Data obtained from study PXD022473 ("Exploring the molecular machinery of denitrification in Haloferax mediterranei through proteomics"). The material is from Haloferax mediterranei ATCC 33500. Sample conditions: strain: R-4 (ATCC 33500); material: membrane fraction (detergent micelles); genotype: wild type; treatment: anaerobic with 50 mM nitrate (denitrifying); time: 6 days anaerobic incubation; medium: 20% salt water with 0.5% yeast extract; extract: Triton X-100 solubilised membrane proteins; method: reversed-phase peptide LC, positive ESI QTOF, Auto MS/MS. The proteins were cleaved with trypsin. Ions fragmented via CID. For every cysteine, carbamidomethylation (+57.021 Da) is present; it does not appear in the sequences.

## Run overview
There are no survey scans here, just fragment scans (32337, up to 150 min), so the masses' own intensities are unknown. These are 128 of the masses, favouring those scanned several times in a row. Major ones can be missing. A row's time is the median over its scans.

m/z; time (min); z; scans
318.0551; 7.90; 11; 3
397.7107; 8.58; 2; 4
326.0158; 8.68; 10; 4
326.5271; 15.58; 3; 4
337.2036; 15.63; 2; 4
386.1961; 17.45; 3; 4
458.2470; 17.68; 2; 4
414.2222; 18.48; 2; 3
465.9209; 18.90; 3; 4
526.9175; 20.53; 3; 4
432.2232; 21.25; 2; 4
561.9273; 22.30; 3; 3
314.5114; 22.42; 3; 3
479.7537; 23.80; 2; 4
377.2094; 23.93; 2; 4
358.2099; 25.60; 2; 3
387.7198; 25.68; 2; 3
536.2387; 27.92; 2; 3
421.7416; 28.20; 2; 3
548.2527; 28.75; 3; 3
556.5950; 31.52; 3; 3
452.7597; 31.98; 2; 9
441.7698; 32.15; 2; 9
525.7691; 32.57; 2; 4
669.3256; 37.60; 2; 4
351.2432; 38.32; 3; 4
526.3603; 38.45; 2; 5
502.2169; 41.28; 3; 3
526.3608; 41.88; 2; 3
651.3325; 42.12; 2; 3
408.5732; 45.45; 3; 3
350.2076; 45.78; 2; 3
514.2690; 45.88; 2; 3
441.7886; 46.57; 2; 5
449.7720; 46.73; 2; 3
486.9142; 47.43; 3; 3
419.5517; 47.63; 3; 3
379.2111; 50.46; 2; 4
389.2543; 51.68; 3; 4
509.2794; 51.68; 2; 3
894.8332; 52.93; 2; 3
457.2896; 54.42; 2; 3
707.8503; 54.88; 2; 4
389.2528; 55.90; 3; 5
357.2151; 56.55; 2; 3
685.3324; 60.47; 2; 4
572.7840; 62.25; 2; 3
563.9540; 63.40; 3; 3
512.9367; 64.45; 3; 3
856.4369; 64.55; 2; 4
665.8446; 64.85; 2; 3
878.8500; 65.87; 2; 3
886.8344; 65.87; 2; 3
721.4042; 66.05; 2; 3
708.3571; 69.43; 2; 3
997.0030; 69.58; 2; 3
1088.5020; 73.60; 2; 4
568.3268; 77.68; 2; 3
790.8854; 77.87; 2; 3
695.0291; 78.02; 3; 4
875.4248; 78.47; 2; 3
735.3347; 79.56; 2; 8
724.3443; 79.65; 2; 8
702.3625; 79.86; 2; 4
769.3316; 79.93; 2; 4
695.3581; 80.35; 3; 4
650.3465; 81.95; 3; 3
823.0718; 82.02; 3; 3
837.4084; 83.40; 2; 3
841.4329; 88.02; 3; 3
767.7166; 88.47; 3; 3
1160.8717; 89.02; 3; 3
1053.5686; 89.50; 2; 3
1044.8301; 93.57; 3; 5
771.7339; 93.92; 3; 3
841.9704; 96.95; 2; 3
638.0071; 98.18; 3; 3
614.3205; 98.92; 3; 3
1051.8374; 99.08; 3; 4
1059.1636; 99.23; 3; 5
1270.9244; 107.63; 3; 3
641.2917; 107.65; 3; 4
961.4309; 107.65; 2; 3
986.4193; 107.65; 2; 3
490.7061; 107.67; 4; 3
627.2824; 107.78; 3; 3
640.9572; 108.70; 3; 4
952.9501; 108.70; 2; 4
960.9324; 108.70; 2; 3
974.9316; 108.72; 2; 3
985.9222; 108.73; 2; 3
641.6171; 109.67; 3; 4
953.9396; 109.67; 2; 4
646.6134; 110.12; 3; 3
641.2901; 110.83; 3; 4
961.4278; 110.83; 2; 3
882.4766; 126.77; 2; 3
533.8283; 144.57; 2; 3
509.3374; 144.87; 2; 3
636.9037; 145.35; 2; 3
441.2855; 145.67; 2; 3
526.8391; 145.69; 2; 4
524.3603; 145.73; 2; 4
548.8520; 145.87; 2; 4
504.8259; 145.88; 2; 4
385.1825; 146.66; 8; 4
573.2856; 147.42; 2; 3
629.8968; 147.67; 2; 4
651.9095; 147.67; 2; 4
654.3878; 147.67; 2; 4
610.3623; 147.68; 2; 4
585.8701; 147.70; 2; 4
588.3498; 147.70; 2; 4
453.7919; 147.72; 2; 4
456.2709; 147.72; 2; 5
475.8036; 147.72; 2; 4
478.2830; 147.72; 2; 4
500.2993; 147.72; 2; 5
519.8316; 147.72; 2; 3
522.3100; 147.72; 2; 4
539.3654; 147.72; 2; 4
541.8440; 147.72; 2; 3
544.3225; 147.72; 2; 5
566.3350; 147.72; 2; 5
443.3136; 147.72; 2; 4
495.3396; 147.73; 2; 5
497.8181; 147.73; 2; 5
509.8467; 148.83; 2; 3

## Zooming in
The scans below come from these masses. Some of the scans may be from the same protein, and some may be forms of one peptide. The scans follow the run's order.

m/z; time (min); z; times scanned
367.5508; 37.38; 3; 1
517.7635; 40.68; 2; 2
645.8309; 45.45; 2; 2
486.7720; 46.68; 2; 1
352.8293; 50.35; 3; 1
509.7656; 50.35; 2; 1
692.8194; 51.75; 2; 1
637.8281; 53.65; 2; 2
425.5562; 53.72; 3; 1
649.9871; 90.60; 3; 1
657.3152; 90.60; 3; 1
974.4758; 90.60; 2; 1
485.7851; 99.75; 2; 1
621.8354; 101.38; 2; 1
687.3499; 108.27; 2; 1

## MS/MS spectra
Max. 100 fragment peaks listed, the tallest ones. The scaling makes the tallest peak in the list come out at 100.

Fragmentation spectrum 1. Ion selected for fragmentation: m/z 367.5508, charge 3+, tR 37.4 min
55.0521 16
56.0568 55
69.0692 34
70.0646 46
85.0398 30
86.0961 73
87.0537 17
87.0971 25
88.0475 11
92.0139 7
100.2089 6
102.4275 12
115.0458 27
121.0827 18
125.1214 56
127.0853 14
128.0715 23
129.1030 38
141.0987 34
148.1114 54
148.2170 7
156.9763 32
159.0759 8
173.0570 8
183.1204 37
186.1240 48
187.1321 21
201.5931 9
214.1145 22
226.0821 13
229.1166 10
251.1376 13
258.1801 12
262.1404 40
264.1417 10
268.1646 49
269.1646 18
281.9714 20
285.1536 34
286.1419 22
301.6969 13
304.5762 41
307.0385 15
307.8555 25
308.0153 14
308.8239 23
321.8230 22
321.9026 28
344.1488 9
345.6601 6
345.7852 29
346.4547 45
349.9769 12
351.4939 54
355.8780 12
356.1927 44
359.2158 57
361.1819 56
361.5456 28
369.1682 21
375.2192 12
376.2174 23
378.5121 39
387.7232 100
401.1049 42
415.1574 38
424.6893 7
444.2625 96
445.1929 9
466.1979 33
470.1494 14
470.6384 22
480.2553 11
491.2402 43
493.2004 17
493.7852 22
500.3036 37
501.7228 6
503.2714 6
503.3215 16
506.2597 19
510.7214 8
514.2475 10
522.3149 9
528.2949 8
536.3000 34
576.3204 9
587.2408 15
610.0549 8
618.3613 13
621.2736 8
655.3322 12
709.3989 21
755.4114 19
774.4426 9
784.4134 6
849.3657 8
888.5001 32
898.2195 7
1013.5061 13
Candidates, best first:
- NVLGDVEVKK - high, 95%
From: Uncharacterized protein (HFX_0161, I3R0Z2)
Assignments: 86.0961: immonium L/I, 87.0537: a1, 129.1030: y1-H2O, 186.1240: a2, 214.1145: b2, 258.1801: y2-NH3, 286.1419: internal LGD, 301.6969: y5(2+), 344.1488: internal DVE, 359.2158: y6(2+), 361.5456: p-H2O(3+), 387.7232: y7(2+), 444.2625: y8(2+), 503.3215: y4, 774.4426: y7

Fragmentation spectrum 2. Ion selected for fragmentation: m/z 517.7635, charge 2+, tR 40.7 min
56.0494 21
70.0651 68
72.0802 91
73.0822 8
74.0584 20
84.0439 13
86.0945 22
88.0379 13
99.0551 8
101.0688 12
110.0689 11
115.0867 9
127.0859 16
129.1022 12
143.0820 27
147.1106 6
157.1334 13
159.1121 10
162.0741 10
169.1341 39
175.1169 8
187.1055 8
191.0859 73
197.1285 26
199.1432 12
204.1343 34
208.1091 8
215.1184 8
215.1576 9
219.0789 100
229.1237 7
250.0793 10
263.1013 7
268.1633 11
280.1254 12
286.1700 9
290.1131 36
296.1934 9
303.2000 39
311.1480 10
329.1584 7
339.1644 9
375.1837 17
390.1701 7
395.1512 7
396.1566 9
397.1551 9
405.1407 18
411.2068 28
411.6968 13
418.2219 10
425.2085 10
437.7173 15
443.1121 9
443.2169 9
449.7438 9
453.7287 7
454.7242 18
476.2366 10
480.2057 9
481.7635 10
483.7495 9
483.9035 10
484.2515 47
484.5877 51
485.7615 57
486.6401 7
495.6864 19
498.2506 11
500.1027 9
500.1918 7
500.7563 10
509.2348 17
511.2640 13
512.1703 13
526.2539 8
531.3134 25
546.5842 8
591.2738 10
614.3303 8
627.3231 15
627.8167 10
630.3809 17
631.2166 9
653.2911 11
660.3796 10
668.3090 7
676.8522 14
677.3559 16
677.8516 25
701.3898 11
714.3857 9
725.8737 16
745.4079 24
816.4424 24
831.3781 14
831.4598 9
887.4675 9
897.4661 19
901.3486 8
Candidates, best first:
- M[+15.9949]AADVLDVGK - very high, 99%
From: Large ribosomal subunit protein eL19 (rpl19A, I3R7P1)
Assignments: 72.0802: immonium V, 73.0822: immonium V 13C, 86.0945: immonium L/I, 88.0379: immonium D, 129.1022: y1-H2O, 147.1106: y1, 187.1055: y2-NH3, 191.0859: a2, 204.1343: y2, 219.0789: b2, 286.1700: y3-NH3, 290.1131: b3, 303.2000: y3, 405.1407: b4, 418.2219: y4, 485.7615: p-CH4SO(2+), 531.3134: y5, 630.3809: y6, 745.4079: y7, 816.4424: y8, 831.3781: b8, 887.4675: y9

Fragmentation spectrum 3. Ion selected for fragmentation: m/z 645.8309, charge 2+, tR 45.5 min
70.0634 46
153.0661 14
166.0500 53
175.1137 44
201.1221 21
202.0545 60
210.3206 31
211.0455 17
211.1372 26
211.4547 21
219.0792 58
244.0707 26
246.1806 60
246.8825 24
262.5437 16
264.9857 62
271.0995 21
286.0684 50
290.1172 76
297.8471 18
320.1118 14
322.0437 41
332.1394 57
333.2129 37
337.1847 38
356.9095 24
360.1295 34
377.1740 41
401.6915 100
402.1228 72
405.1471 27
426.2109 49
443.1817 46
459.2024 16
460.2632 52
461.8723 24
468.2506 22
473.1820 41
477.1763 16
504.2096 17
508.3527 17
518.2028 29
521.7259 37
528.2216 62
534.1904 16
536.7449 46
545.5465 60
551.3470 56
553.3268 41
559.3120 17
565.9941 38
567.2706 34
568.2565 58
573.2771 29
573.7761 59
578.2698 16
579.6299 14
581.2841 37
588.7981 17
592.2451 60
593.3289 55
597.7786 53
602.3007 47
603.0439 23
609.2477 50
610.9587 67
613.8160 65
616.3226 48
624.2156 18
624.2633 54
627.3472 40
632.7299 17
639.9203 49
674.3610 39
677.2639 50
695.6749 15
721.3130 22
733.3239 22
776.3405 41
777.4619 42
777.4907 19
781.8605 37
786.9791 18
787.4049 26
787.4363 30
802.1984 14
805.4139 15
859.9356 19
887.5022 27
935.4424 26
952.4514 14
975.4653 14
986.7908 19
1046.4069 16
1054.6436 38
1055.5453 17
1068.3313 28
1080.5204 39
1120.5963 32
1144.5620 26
Candidates, best first:
- M[+15.9949]AADVLDVGK[+43.0058]GR - low, 40%
From: Large ribosomal subunit protein eL19 (rpl19A, I3R7P1), if the peptide is right
Assignments: 219.0792: b2, 290.1172: b3, 405.1471: b4, 460.2632: y4, 504.2096: b5, 674.3610: y6, 787.4363: y7, 1055.5453: y10-NH3

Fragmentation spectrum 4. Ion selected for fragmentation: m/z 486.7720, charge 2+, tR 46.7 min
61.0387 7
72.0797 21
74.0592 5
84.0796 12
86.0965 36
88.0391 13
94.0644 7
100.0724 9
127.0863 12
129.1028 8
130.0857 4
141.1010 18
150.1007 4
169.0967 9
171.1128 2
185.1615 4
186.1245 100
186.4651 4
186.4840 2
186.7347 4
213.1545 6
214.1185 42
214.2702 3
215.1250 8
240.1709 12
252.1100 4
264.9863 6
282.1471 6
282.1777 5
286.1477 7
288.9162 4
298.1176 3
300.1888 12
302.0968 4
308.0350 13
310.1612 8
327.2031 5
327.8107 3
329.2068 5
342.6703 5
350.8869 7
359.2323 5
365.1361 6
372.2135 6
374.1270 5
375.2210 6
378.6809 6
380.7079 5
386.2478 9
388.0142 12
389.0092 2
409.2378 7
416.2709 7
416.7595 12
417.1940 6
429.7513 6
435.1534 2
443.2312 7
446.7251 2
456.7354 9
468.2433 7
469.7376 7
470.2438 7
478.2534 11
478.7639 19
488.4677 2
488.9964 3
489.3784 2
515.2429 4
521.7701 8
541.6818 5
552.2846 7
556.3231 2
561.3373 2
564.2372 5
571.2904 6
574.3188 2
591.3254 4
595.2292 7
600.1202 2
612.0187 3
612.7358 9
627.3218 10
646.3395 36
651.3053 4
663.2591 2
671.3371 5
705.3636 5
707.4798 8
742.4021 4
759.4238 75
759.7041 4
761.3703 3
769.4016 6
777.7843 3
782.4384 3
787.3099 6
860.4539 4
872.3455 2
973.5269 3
Compared with scan 1, the neutral mass is about 128.10 Da lighter. The peaks in common include scan 1's b2. Moved by the same mass: that scan's y4 to 375.2210 (y3 here), y7 to 646.3395 (y6 here).
Candidates, best first:
- NVLGDVEVK - moderate, 80%
From: Uncharacterized protein (HFX_0161, I3R0Z2), if the peptide is right
Assignments: 72.0797: immonium V, 84.0796: immonium K-NH3, 86.0965: immonium L/I, 88.0391: immonium D, 129.1028: y1-H2O, 130.0857: y1-NH3, 186.1245: a2, 214.1185: b2, 327.2031: b3, 375.2210: y3, 429.7513: y8(2+), 478.2534: p-NH3(2+), 646.3395: y6, 742.4021: y7-NH3, 759.4238: y7

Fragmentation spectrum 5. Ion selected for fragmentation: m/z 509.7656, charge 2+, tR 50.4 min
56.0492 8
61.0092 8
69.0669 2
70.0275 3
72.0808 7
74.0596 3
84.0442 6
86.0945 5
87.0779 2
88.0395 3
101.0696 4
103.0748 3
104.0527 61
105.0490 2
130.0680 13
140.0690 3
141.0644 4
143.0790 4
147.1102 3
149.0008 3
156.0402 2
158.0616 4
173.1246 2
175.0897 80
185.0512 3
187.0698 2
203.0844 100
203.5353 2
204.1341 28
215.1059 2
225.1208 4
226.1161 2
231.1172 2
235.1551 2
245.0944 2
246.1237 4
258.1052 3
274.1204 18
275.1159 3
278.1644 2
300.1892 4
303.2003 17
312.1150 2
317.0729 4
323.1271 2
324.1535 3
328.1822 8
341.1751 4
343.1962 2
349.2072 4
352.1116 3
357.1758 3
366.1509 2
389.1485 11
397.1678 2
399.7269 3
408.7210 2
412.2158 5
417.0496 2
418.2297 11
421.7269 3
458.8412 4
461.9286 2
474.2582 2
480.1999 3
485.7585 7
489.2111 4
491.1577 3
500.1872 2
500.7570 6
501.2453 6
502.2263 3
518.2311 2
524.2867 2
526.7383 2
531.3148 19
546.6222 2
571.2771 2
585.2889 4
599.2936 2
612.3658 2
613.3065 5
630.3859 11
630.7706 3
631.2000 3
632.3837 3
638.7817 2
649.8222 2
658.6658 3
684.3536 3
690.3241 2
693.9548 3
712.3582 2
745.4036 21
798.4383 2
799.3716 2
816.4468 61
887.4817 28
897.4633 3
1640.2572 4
Against scan 2, this peptide measures about 16.00 Da lighter. Shared peaks include scan 2's y2, y3, y4, y5, y6, y7, y8 and y9. Moved by the same mass: scan 2's b2 to 203.0844, b3 to 274.1204, b4 to 389.1485.
Candidates, best first:
- MAADVLDVGK - very high, 99%
From: Large ribosomal subunit protein eL19 (rpl19A, I3R7P1)
Assignments: 72.0808: immonium V, 86.0945: immonium L/I, 88.0395: immonium D, 104.0527: immonium M, 147.1102: y1, 175.0897: a2, 187.0698: internal AD, 203.0844: b2, 204.1341: y2, 246.1237: a3, 274.1204: b3, 303.2003: y3, 357.1758: internal AADV, 389.1485: b4, 399.7269: y8-H2O(2+), 408.7210: y8(2+), 418.2297: y4, 500.7570: p-H2O(2+), 501.2453: p-NH3(2+), 531.3148: y5, 612.3658: y6-H2O, 630.3859: y6, 745.4036: y7, 798.4383: y8-H2O, 816.4468: y8, 887.4817: y9

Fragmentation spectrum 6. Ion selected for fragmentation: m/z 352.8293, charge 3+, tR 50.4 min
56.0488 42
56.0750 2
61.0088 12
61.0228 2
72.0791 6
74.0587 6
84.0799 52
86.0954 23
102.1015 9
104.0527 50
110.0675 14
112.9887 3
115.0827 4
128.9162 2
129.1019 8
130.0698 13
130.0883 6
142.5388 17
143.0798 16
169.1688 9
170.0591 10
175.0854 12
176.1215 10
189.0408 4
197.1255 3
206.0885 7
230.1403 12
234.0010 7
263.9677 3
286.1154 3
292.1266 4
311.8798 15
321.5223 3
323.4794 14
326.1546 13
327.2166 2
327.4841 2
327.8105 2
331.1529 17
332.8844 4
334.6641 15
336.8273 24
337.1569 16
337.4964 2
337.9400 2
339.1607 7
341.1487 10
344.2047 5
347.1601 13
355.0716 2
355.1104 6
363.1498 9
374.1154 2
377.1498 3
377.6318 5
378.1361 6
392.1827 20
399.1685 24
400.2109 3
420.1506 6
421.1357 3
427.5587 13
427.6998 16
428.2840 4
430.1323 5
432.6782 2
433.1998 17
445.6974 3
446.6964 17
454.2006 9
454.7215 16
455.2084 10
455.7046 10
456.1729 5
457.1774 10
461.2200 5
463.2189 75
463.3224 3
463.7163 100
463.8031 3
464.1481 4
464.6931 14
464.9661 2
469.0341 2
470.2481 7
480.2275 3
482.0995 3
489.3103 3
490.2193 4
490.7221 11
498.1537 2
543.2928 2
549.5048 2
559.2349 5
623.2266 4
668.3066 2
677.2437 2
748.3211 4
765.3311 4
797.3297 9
Candidates, best first:
- MAADVLDVGK + a calcium ion in place of two protons (+37.947 Da) (site open) - high, 90%
From: Large ribosomal subunit protein eL19 (rpl19A, I3R7P1)
Assignments: 72.0791: immonium V, 74.0587: y1(2+), 84.0799: immonium K-NH3, 86.0954: immonium L/I, 104.0527: immonium M, 129.1019: y1-H2O, 130.0883: y1-NH3, 326.1546: y6-NH3(2+), 334.6641: y6(2+), 392.1827: y7(2+), 427.6998: y8(2+), 456.1729: y4, 463.2189: y9(2+), 765.3311: y7-H2O

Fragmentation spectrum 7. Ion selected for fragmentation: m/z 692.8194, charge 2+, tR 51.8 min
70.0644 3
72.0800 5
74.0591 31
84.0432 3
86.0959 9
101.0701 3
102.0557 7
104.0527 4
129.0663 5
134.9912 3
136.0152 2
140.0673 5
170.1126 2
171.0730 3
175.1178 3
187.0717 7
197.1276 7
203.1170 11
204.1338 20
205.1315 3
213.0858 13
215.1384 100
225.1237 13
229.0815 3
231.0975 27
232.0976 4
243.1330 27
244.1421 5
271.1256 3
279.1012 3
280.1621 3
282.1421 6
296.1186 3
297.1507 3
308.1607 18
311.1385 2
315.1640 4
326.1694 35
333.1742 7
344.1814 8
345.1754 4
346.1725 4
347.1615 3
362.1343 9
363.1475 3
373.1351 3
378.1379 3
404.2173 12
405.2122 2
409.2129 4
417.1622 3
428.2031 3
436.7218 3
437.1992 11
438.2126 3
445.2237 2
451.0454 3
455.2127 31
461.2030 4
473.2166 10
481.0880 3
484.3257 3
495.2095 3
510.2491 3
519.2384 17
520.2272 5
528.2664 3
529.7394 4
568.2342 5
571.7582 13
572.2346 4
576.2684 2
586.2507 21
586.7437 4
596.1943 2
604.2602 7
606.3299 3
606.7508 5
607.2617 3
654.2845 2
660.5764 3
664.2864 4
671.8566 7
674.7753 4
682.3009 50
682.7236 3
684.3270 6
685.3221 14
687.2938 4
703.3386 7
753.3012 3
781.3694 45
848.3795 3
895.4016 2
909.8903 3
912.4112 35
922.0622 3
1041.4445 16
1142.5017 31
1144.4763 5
Candidates, best first:
- EITEMVYDAEGK - very high, 99%
From: Complex I NDUFA9 subunit family protein (HFX_2262, I3R6U0)
Assignments: 72.0800: immonium V, 74.0591: immonium T, 84.0432: immonium E-H2O, 86.0959: immonium L/I, 102.0557: a1, 104.0527: immonium M, 187.0717: internal DA, 204.1338: y2, 213.0858: internal TE-H2O, 215.1384: a2, 225.1237: b2-H2O, 231.0975: internal TE, 243.1330: b2, 315.1640: y3-H2O, 326.1694: b3-H2O, 333.1742: y3, 344.1814: b3, 362.1343: internal TEM, 373.1351: internal DAEG, 404.2173: y4, 455.2127: b4-H2O, 461.2030: internal TEMV, 473.2166: b4, 519.2384: y5, 571.7582: y10(2+), 576.2684: a5, 586.2507: b5-H2O, 604.2602: b5, 664.2864: y6-H2O, 682.3009: y6, 685.3221: b6-H2O, 703.3386: b6, 781.3694: y7, 848.3795: b7-H2O, 895.4016: y8-NH3, 912.4112: y8, 1041.4445: y9, 1142.5017: y10

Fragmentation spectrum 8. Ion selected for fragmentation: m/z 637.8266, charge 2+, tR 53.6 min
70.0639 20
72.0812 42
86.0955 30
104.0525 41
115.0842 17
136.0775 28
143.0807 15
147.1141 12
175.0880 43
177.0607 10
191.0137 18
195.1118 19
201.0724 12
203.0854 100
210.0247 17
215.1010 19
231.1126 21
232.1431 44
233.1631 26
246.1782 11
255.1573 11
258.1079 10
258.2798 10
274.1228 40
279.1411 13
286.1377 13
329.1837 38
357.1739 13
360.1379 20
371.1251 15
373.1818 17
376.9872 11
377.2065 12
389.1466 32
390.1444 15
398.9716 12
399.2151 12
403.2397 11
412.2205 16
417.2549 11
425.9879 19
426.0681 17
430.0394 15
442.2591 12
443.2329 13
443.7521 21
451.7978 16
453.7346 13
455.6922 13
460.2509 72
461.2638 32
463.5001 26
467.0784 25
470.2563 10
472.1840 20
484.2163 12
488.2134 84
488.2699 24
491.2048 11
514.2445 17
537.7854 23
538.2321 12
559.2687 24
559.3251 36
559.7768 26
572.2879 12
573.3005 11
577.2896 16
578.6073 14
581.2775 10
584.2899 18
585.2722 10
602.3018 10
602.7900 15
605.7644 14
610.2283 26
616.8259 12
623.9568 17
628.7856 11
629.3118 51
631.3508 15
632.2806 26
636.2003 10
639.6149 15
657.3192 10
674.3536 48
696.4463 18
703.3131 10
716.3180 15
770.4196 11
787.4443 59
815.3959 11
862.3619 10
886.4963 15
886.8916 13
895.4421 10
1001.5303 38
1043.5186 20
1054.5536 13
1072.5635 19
Compared with scan 5, this peptide measures about 256.12 Da heavier. Shared peaks include scan 5's b2, b3 and b4. Moved by the same mass: that scan's y1 to 403.2397 (y3 here), y2 to 460.2509 (y4 here), y3 to 559.3251 (y5 here), y4 to 674.3536 (y6 here), y5 to 787.4443 (y7 here).
Candidates, best first:
- MAADVLDVGK[+43.0058]GR - high, 90%
From: Large ribosomal subunit protein eL19 (rpl19A, I3R7P1)
Assignments: 72.0812: immonium V, 86.0955: immonium L/I, 104.0525: immonium M, 115.0842: internal AA-CO, 143.0807: internal AA, 175.0880: a2, 203.0854: b2, 215.1010: internal DV, 232.1431: y2, 258.1079: internal AAD, 274.1228: b3, 286.1377: internal ADV, 357.1739: internal AADV, 389.1466: b4, 403.2397: y3, 443.2329: y4-NH3, 443.7521: y8(2+), 460.2509: y4, 488.2134: b5, 559.3251: y5, 629.3118: p-NH3(2+), 657.3192: y6-NH3, 674.3536: y6, 716.3180: b7, 770.4196: y7-NH3, 787.4443: y7, 815.3959: b8, 886.4963: y8, 1001.5303: y9, 1043.5186: b10, 1054.5536: y10-H2O, 1072.5635: y10

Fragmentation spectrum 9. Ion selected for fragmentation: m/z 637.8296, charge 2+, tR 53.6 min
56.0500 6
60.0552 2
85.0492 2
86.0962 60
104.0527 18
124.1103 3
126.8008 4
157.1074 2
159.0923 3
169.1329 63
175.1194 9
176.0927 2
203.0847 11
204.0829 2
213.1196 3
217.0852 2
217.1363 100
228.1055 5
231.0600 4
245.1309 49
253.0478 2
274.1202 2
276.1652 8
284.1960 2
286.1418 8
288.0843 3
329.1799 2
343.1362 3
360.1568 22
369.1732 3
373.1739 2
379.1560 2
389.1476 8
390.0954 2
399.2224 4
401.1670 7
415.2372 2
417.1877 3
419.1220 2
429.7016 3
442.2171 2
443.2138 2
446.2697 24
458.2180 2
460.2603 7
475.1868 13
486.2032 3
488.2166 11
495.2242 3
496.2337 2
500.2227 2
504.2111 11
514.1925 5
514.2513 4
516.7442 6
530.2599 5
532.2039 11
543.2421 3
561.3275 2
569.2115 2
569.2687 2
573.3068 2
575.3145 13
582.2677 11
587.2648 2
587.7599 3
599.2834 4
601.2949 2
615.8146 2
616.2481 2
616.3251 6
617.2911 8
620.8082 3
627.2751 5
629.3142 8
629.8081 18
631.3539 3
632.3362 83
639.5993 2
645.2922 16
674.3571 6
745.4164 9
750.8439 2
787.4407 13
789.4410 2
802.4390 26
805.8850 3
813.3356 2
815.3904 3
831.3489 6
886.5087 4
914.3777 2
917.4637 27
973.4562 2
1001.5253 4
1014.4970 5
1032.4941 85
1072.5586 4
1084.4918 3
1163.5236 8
The same precursor as scan 8 and at about the same time. Recurring here: that scan's b5, b8, y4, y6, y7, y8, y9 and y10.
Candidates, best first:
- MAADVLDVGK[+43.0058]GR - moderate, 70%
From: Large ribosomal subunit protein eL19 (rpl19A, I3R7P1), if the peptide is right
Assignments: 86.0962: immonium L/I, 104.0527: immonium M, 157.1074: y1-H2O, 175.1194: y1, 203.0847: b2, 274.1202: b3, 389.1476: b4, 460.2603: y4, 488.2166: b5, 573.3068: a6, 601.2949: b6, 629.3142: p-NH3(2+), 674.3571: y6, 787.4407: y7, 815.3904: b8, 886.5087: y8, 1001.5253: y9, 1072.5586: y10

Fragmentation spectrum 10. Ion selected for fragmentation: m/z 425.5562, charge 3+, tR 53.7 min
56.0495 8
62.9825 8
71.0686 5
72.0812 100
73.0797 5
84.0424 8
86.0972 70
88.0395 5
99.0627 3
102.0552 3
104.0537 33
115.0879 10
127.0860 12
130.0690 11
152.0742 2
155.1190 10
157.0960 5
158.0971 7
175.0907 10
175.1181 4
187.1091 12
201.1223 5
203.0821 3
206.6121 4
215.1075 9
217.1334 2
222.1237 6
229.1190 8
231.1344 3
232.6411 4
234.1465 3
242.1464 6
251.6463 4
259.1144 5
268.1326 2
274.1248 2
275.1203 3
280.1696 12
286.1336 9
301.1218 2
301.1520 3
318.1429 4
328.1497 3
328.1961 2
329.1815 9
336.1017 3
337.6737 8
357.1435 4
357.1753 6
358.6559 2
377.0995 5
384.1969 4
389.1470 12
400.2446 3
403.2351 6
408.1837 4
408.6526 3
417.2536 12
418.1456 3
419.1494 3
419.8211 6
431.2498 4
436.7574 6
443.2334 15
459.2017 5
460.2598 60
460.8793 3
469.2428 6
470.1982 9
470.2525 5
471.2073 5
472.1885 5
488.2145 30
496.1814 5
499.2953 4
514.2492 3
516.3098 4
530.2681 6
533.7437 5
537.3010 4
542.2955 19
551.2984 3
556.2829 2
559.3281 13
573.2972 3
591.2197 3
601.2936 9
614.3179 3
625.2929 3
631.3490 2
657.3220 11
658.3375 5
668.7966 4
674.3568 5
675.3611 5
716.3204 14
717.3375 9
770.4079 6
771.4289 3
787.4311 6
Same neutral mass as scan 8, in a different charge state and at about the same time. Recurring here: that scan's b4, b5, b7, y3, y4, y5, y6 and y7.
Candidates, best first:
- MAADVLDVGK[+43.0058]GR - high, 90%
From: Large ribosomal subunit protein eL19 (rpl19A, I3R7P1)
Assignments: 72.0812: immonium V, 86.0972: immonium L/I, 88.0395: immonium D, 104.0537: immonium M, 157.0960: internal VG, 175.0907: a2, 175.1181: y1, 201.1223: internal LD-CO, 203.0821: b2, 222.1237: y4-NH3(2+), 229.1190: internal LD, 274.1248: b3, 280.1696: y5(2+), 328.1961: internal VGK[+43.0058], 357.1753: internal AADV, 389.1470: b4, 403.2351: y3, 443.2334: y4-NH3, 460.2598: y4, 470.1982: b5-H2O, 488.2145: b5, 542.2955: y5-NH3, 559.3281: y5, 601.2936: b6, 657.3220: y6-NH3, 674.3568: y6, 716.3204: b7, 770.4079: y7-NH3, 787.4311: y7

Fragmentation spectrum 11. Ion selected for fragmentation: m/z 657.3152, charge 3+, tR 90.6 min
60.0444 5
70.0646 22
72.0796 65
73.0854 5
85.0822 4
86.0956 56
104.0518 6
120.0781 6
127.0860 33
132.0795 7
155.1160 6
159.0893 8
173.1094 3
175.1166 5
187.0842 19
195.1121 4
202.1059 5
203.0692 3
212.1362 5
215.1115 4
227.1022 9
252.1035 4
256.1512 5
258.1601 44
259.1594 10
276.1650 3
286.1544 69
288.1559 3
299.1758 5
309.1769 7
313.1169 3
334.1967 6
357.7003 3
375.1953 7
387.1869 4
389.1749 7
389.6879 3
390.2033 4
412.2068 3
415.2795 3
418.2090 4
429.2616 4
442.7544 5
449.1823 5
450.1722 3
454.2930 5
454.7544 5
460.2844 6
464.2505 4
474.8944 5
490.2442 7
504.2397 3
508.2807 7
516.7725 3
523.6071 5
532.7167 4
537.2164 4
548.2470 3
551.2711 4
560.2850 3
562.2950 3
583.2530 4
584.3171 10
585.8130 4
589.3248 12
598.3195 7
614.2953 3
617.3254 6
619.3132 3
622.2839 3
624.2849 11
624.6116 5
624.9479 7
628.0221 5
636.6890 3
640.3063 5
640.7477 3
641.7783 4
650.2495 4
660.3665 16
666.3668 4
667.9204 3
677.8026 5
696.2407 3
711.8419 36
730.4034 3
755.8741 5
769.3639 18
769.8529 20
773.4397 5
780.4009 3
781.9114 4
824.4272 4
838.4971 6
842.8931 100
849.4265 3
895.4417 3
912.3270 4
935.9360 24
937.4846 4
Candidates, best first:
- VWFDPEAQSDIAEAITR with a sodium ion in place of a proton (+21.982 Da) (unlocalised) - high, 90%
From: Large ribosomal subunit protein eL19 (rpl19A, I3R7P1)
Assignments: 60.0444: immonium S, 70.0646: immonium P, 72.0796: immonium V, 86.0956: immonium L/I, 120.0781: immonium F, 159.0893: immonium W, 175.1166: y1, 258.1601: a2, 276.1650: y2, 286.1544: b2, 387.1869: internal SDIA, 449.1823: internal WFD, 460.2844: y4, 548.2470: b4, 589.3248: y5, 624.2849: y16(3+), 660.3665: y6, 711.8419: y13(2+), 769.3639: y14(2+), 773.4397: y7, 842.8931: y15(2+), 935.9360: y16(2+)

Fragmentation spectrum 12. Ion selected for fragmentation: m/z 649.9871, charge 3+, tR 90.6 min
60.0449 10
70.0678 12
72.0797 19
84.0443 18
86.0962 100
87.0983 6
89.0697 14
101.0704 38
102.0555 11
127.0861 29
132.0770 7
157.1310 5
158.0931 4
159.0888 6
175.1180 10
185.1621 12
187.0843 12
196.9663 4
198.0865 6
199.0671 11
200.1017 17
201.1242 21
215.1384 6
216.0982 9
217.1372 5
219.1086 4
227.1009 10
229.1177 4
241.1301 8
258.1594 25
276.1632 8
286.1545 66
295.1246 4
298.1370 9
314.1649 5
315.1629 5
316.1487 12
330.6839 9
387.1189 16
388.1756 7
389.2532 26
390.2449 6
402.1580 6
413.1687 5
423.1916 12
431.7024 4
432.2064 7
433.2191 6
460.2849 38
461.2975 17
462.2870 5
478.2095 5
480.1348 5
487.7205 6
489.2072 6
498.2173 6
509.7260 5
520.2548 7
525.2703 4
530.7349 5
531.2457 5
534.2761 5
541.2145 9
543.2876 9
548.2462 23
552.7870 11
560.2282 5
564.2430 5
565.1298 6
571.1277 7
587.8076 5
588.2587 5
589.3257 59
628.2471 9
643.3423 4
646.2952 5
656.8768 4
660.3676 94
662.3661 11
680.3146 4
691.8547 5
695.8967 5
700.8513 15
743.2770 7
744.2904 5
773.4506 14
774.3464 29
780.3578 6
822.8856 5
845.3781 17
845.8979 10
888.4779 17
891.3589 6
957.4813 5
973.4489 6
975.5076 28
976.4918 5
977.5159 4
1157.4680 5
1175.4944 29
Compared with scan 11, this peptide measures about 21.98 Da lighter. The peaks in common include scan 11's b2, b4, y1, y2, y4, y5, y6 and y7. Moved by the same mass, divided by the ion's charge: scan 11's y13(2+) to 700.8513.
Candidates, best first:
- VWFDPEAQSDIAEAITR - very high, 99%
From: Large ribosomal subunit protein eL19 (rpl19A, I3R7P1)
Assignments: 60.0449: immonium S, 72.0797: immonium V, 84.0443: immonium E-H2O, 86.0962: immonium L/I, 87.0983: immonium L/I 13C, 101.0704: immonium Q, 102.0555: immonium E, 158.0931: y1-NH3, 159.0888: immonium W, 175.1180: y1, 198.0865: internal QS-H2O, 200.1017: internal AQ, 201.1242: internal DI-CO, 215.1384: internal IT, 216.0982: internal QS, 227.1009: internal PE, 229.1177: internal DI, 258.1594: a2, 276.1632: y2, 286.1545: b2, 298.1370: internal PEA, 316.1487: internal SDI, 330.6839: y6(2+), 389.2532: y3, 402.1580: internal AQSD, 433.2191: b3, 460.2849: y4, 520.2548: a4, 543.2876: y10-H2O(2+), 548.2462: b4, 587.8076: y11(2+), 589.3257: y5, 643.3423: y6-NH3, 660.3676: y6, 691.8547: y13-H2O(2+), 700.8513: y13(2+), 773.4506: y7, 774.3464: b6, 822.8856: y15-H2O(2+), 845.3781: b7, 888.4779: y8, 957.4813: y9-H2O, 973.4489: b8, 975.5076: y9, 1157.4680: b10-H2O, 1175.4944: b10

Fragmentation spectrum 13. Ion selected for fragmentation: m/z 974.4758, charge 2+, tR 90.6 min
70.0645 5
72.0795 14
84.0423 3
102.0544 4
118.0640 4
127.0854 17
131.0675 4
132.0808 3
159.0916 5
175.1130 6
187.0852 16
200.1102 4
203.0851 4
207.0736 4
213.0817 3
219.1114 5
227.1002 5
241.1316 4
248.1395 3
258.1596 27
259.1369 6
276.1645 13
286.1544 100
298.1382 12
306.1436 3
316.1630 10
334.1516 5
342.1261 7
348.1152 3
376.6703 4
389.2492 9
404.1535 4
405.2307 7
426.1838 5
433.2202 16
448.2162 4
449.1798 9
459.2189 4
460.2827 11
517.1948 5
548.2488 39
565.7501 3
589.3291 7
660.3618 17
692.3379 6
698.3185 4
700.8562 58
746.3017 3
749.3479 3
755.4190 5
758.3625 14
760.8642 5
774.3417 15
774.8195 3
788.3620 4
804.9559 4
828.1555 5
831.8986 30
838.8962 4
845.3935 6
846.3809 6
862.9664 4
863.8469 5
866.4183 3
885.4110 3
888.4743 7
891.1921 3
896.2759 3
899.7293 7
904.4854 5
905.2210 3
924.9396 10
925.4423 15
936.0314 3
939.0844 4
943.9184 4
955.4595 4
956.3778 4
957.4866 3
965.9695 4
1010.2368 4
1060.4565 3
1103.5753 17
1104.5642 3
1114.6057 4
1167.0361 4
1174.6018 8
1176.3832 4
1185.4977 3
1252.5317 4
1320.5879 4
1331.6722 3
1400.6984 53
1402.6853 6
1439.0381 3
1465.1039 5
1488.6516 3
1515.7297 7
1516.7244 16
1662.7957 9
Same neutral mass as scan 12, in a different charge state and at about the same time. The peaks in common include that scan's b7, y2, y3, y4, y5, y6, y8 and y13(2+).
Candidates, best first:
- VWFDPEAQSDIAEAITR - very high, 99%
From: Large ribosomal subunit protein eL19 (rpl19A, I3R7P1)
Assignments: 70.0645: immonium P, 72.0795: immonium V, 102.0544: immonium E, 159.0916: immonium W, 227.1002: internal PE, 258.1596: a2, 259.1369: y2-NH3, 276.1645: y2, 286.1544: b2, 298.1382: internal PEA, 334.1516: internal WF, 342.1261: internal DPE, 389.2492: y3, 405.2307: a3, 433.2202: b3, 449.1798: internal WFD, 460.2827: y4, 548.2488: b4, 589.3291: y5, 660.3618: y6, 692.3379: y13-NH3(2+), 700.8562: y13(2+), 749.3479: y14-H2O(2+), 758.3625: y14(2+), 774.3417: b6, 831.8986: y15(2+), 845.3935: b7, 888.4743: y8, 924.9396: y16(2+), 925.4423: y16(2+) 13C, 957.4866: y9-H2O, 965.9695: p-NH3(2+), 1060.4565: b9, 1103.5753: y10, 1174.6018: y11, 1400.6984: y13, 1488.6516: b13, 1515.7297: y14, 1662.7957: y15

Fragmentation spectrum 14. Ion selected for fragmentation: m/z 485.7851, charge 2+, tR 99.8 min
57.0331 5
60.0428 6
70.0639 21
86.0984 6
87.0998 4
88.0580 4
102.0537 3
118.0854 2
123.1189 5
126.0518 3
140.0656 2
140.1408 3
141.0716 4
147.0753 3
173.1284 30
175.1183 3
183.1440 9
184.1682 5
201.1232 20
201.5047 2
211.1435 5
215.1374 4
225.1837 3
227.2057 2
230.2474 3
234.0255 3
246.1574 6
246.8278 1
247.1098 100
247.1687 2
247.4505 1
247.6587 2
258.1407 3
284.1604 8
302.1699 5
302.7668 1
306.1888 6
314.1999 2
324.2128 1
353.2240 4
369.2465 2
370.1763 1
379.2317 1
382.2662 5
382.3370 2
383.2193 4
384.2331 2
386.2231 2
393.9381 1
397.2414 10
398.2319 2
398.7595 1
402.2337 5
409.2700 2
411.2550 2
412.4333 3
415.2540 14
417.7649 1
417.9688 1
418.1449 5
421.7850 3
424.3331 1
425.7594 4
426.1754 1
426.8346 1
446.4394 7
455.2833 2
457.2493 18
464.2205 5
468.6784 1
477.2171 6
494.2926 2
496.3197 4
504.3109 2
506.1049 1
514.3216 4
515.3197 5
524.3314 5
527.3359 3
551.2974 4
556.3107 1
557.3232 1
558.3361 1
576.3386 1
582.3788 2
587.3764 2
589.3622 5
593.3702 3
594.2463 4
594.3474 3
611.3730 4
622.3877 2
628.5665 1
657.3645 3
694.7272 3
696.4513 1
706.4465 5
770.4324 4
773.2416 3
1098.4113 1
Candidates, best first:
- SITIVPLPM - very high, 99%
From: Complex I NDUFA9 subunit family protein (HFX_2262, I3R6U0)
Assignments: 70.0639: immonium P, 173.1284: a2, 201.1232: b2, 211.1435: internal PL, 215.1374: internal IT, 247.1098: y2, 284.1604: b3-H2O, 302.1699: b3, 397.2414: b4-H2O, 415.2540: b4, 457.2493: y4, 514.3216: b5, 556.3107: y5, 593.3702: b6-H2O, 611.3730: b6, 706.4465: b7-H2O

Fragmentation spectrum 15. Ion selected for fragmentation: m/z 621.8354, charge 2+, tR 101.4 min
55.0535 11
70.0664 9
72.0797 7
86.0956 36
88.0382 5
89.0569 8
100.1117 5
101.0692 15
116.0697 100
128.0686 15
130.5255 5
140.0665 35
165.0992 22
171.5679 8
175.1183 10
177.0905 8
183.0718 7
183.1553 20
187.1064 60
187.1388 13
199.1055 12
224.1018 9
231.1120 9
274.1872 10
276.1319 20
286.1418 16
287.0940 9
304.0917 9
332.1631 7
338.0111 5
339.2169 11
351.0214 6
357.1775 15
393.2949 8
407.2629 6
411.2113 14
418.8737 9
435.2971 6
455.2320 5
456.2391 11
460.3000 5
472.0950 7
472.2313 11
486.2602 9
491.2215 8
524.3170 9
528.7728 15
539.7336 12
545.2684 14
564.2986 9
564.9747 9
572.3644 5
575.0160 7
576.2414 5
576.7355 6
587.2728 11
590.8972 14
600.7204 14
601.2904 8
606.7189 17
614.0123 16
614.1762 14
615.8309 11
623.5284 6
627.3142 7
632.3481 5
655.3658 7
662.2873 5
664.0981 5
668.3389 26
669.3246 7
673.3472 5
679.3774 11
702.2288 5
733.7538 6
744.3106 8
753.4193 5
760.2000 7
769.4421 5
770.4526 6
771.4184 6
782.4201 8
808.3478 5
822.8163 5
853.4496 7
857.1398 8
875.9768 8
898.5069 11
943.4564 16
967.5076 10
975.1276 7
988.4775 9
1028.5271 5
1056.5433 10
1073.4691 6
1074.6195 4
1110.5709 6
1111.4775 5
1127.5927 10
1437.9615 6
Candidates, best first:
- FQPIWVGDLAP - high, 90%
From: Complex I NDUFA9 subunit family protein (HFX_2262, I3R6U0)
Assignments: 70.0664: immonium P, 72.0797: immonium V, 86.0956: immonium L/I, 88.0382: immonium D, 101.0692: immonium Q, 116.0697: y1, 187.1064: y2, 276.1319: b2, 472.2313: y5, 486.2602: b4, 668.3389: internal PIWVGD, 771.4184: b6, 943.4564: b8, 967.5076: y9, 1056.5433: b9, 1110.5709: b10-NH3, 1127.5927: b10

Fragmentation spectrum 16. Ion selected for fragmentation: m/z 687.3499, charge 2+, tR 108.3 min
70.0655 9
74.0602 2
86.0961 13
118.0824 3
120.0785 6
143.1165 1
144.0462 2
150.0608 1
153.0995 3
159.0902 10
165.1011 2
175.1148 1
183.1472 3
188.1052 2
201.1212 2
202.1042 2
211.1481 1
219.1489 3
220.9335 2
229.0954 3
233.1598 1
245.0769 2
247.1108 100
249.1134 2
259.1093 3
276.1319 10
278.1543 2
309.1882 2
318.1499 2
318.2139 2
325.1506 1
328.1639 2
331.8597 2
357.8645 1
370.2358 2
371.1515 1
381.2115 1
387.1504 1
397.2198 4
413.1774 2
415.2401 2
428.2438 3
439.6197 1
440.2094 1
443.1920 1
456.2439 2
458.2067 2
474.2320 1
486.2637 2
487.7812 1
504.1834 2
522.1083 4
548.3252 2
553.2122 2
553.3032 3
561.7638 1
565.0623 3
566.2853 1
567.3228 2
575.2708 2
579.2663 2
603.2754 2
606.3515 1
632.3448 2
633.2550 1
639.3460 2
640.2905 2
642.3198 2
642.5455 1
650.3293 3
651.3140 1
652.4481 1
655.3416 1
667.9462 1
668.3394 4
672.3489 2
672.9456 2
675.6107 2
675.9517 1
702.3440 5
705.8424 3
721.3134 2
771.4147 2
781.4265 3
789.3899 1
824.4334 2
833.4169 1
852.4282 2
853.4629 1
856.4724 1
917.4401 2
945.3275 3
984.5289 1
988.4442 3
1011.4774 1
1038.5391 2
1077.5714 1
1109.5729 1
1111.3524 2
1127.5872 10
Compared with scan 15, the neutral mass is about 131.03 Da heavier. Recurring here: that scan's b2, b4, b6 and b10.
Candidates, best first:
- FQPIWVGDLAPM - very high, 99%
From: Complex I NDUFA9 subunit family protein (HFX_2262, I3R6U0)
Assignments: 70.0655: immonium P, 86.0961: immonium L/I, 120.0785: immonium F, 150.0608: y1, 159.0902: immonium W, 247.1108: y2, 259.1093: b2-NH3, 276.1319: b2, 318.1499: y3, 397.2198: internal PIW, 486.2637: b4, 603.2754: y6, 668.3394: internal PIWVGD, 672.3489: b5, 702.3440: y7, 771.4147: b6, 1038.5391: b9-H2O, 1109.5729: b10-H2O, 1127.5872: b10

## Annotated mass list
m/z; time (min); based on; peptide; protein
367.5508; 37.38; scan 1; NVLGDVEVKK; Uncharacterized protein (I3R0Z2)
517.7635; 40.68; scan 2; M[+15.9949]AADVLDVGK; rpl19A
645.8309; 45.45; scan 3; M[+15.9949]AADVLDVGK[+43.0058]GR (only a guess); rpl19A, if the peptide is right
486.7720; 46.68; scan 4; NVLGDVEVK (uncertain); Uncharacterized protein (I3R0Z2), if the peptide is right
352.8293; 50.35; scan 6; MAADVLDVGK and a calcium ion in place of two protons (+37.947 Da), position not fixed by the fragments; rpl19A
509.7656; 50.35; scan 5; MAADVLDVGK; rpl19A
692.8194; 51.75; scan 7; EITEMVYDAEGK; Complex I NDUFA9 subunit family protein (I3R6U0)
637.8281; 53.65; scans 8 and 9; MAADVLDVGK[+43.0058]GR; rpl19A
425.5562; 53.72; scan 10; MAADVLDVGK[+43.0058]GR; rpl19A
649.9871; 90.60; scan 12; VWFDPEAQSDIAEAITR; rpl19A
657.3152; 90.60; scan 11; VWFDPEAQSDIAEAITR and a sodium ion in place of a proton (+21.982 Da), position not fixed by the fragments; rpl19A
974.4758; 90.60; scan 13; VWFDPEAQSDIAEAITR; rpl19A
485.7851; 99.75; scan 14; SITIVPLPM; Complex I NDUFA9 subunit family protein (I3R6U0)
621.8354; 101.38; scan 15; FQPIWVGDLAP; Complex I NDUFA9 subunit family protein (I3R6U0)
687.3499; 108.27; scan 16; FQPIWVGDLAPM; Complex I NDUFA9 subunit family protein (I3R6U0)

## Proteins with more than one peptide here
- Scans 2, 5, 6, 8, 10, 11, 12 and 13: 3 peptides of Large ribosomal subunit protein eL19 (rpl19A, I3R7P1). These scans cover residues 10-38 of its 151 residues. Scans 3 and 9 may belong here too.
- Scans 7, 14, 15 and 16: 4 peptides of Complex I NDUFA9 subunit family protein (HFX_2262, I3R6U0). These scans cover residues 185-196 and 223-243 of its 301 residues.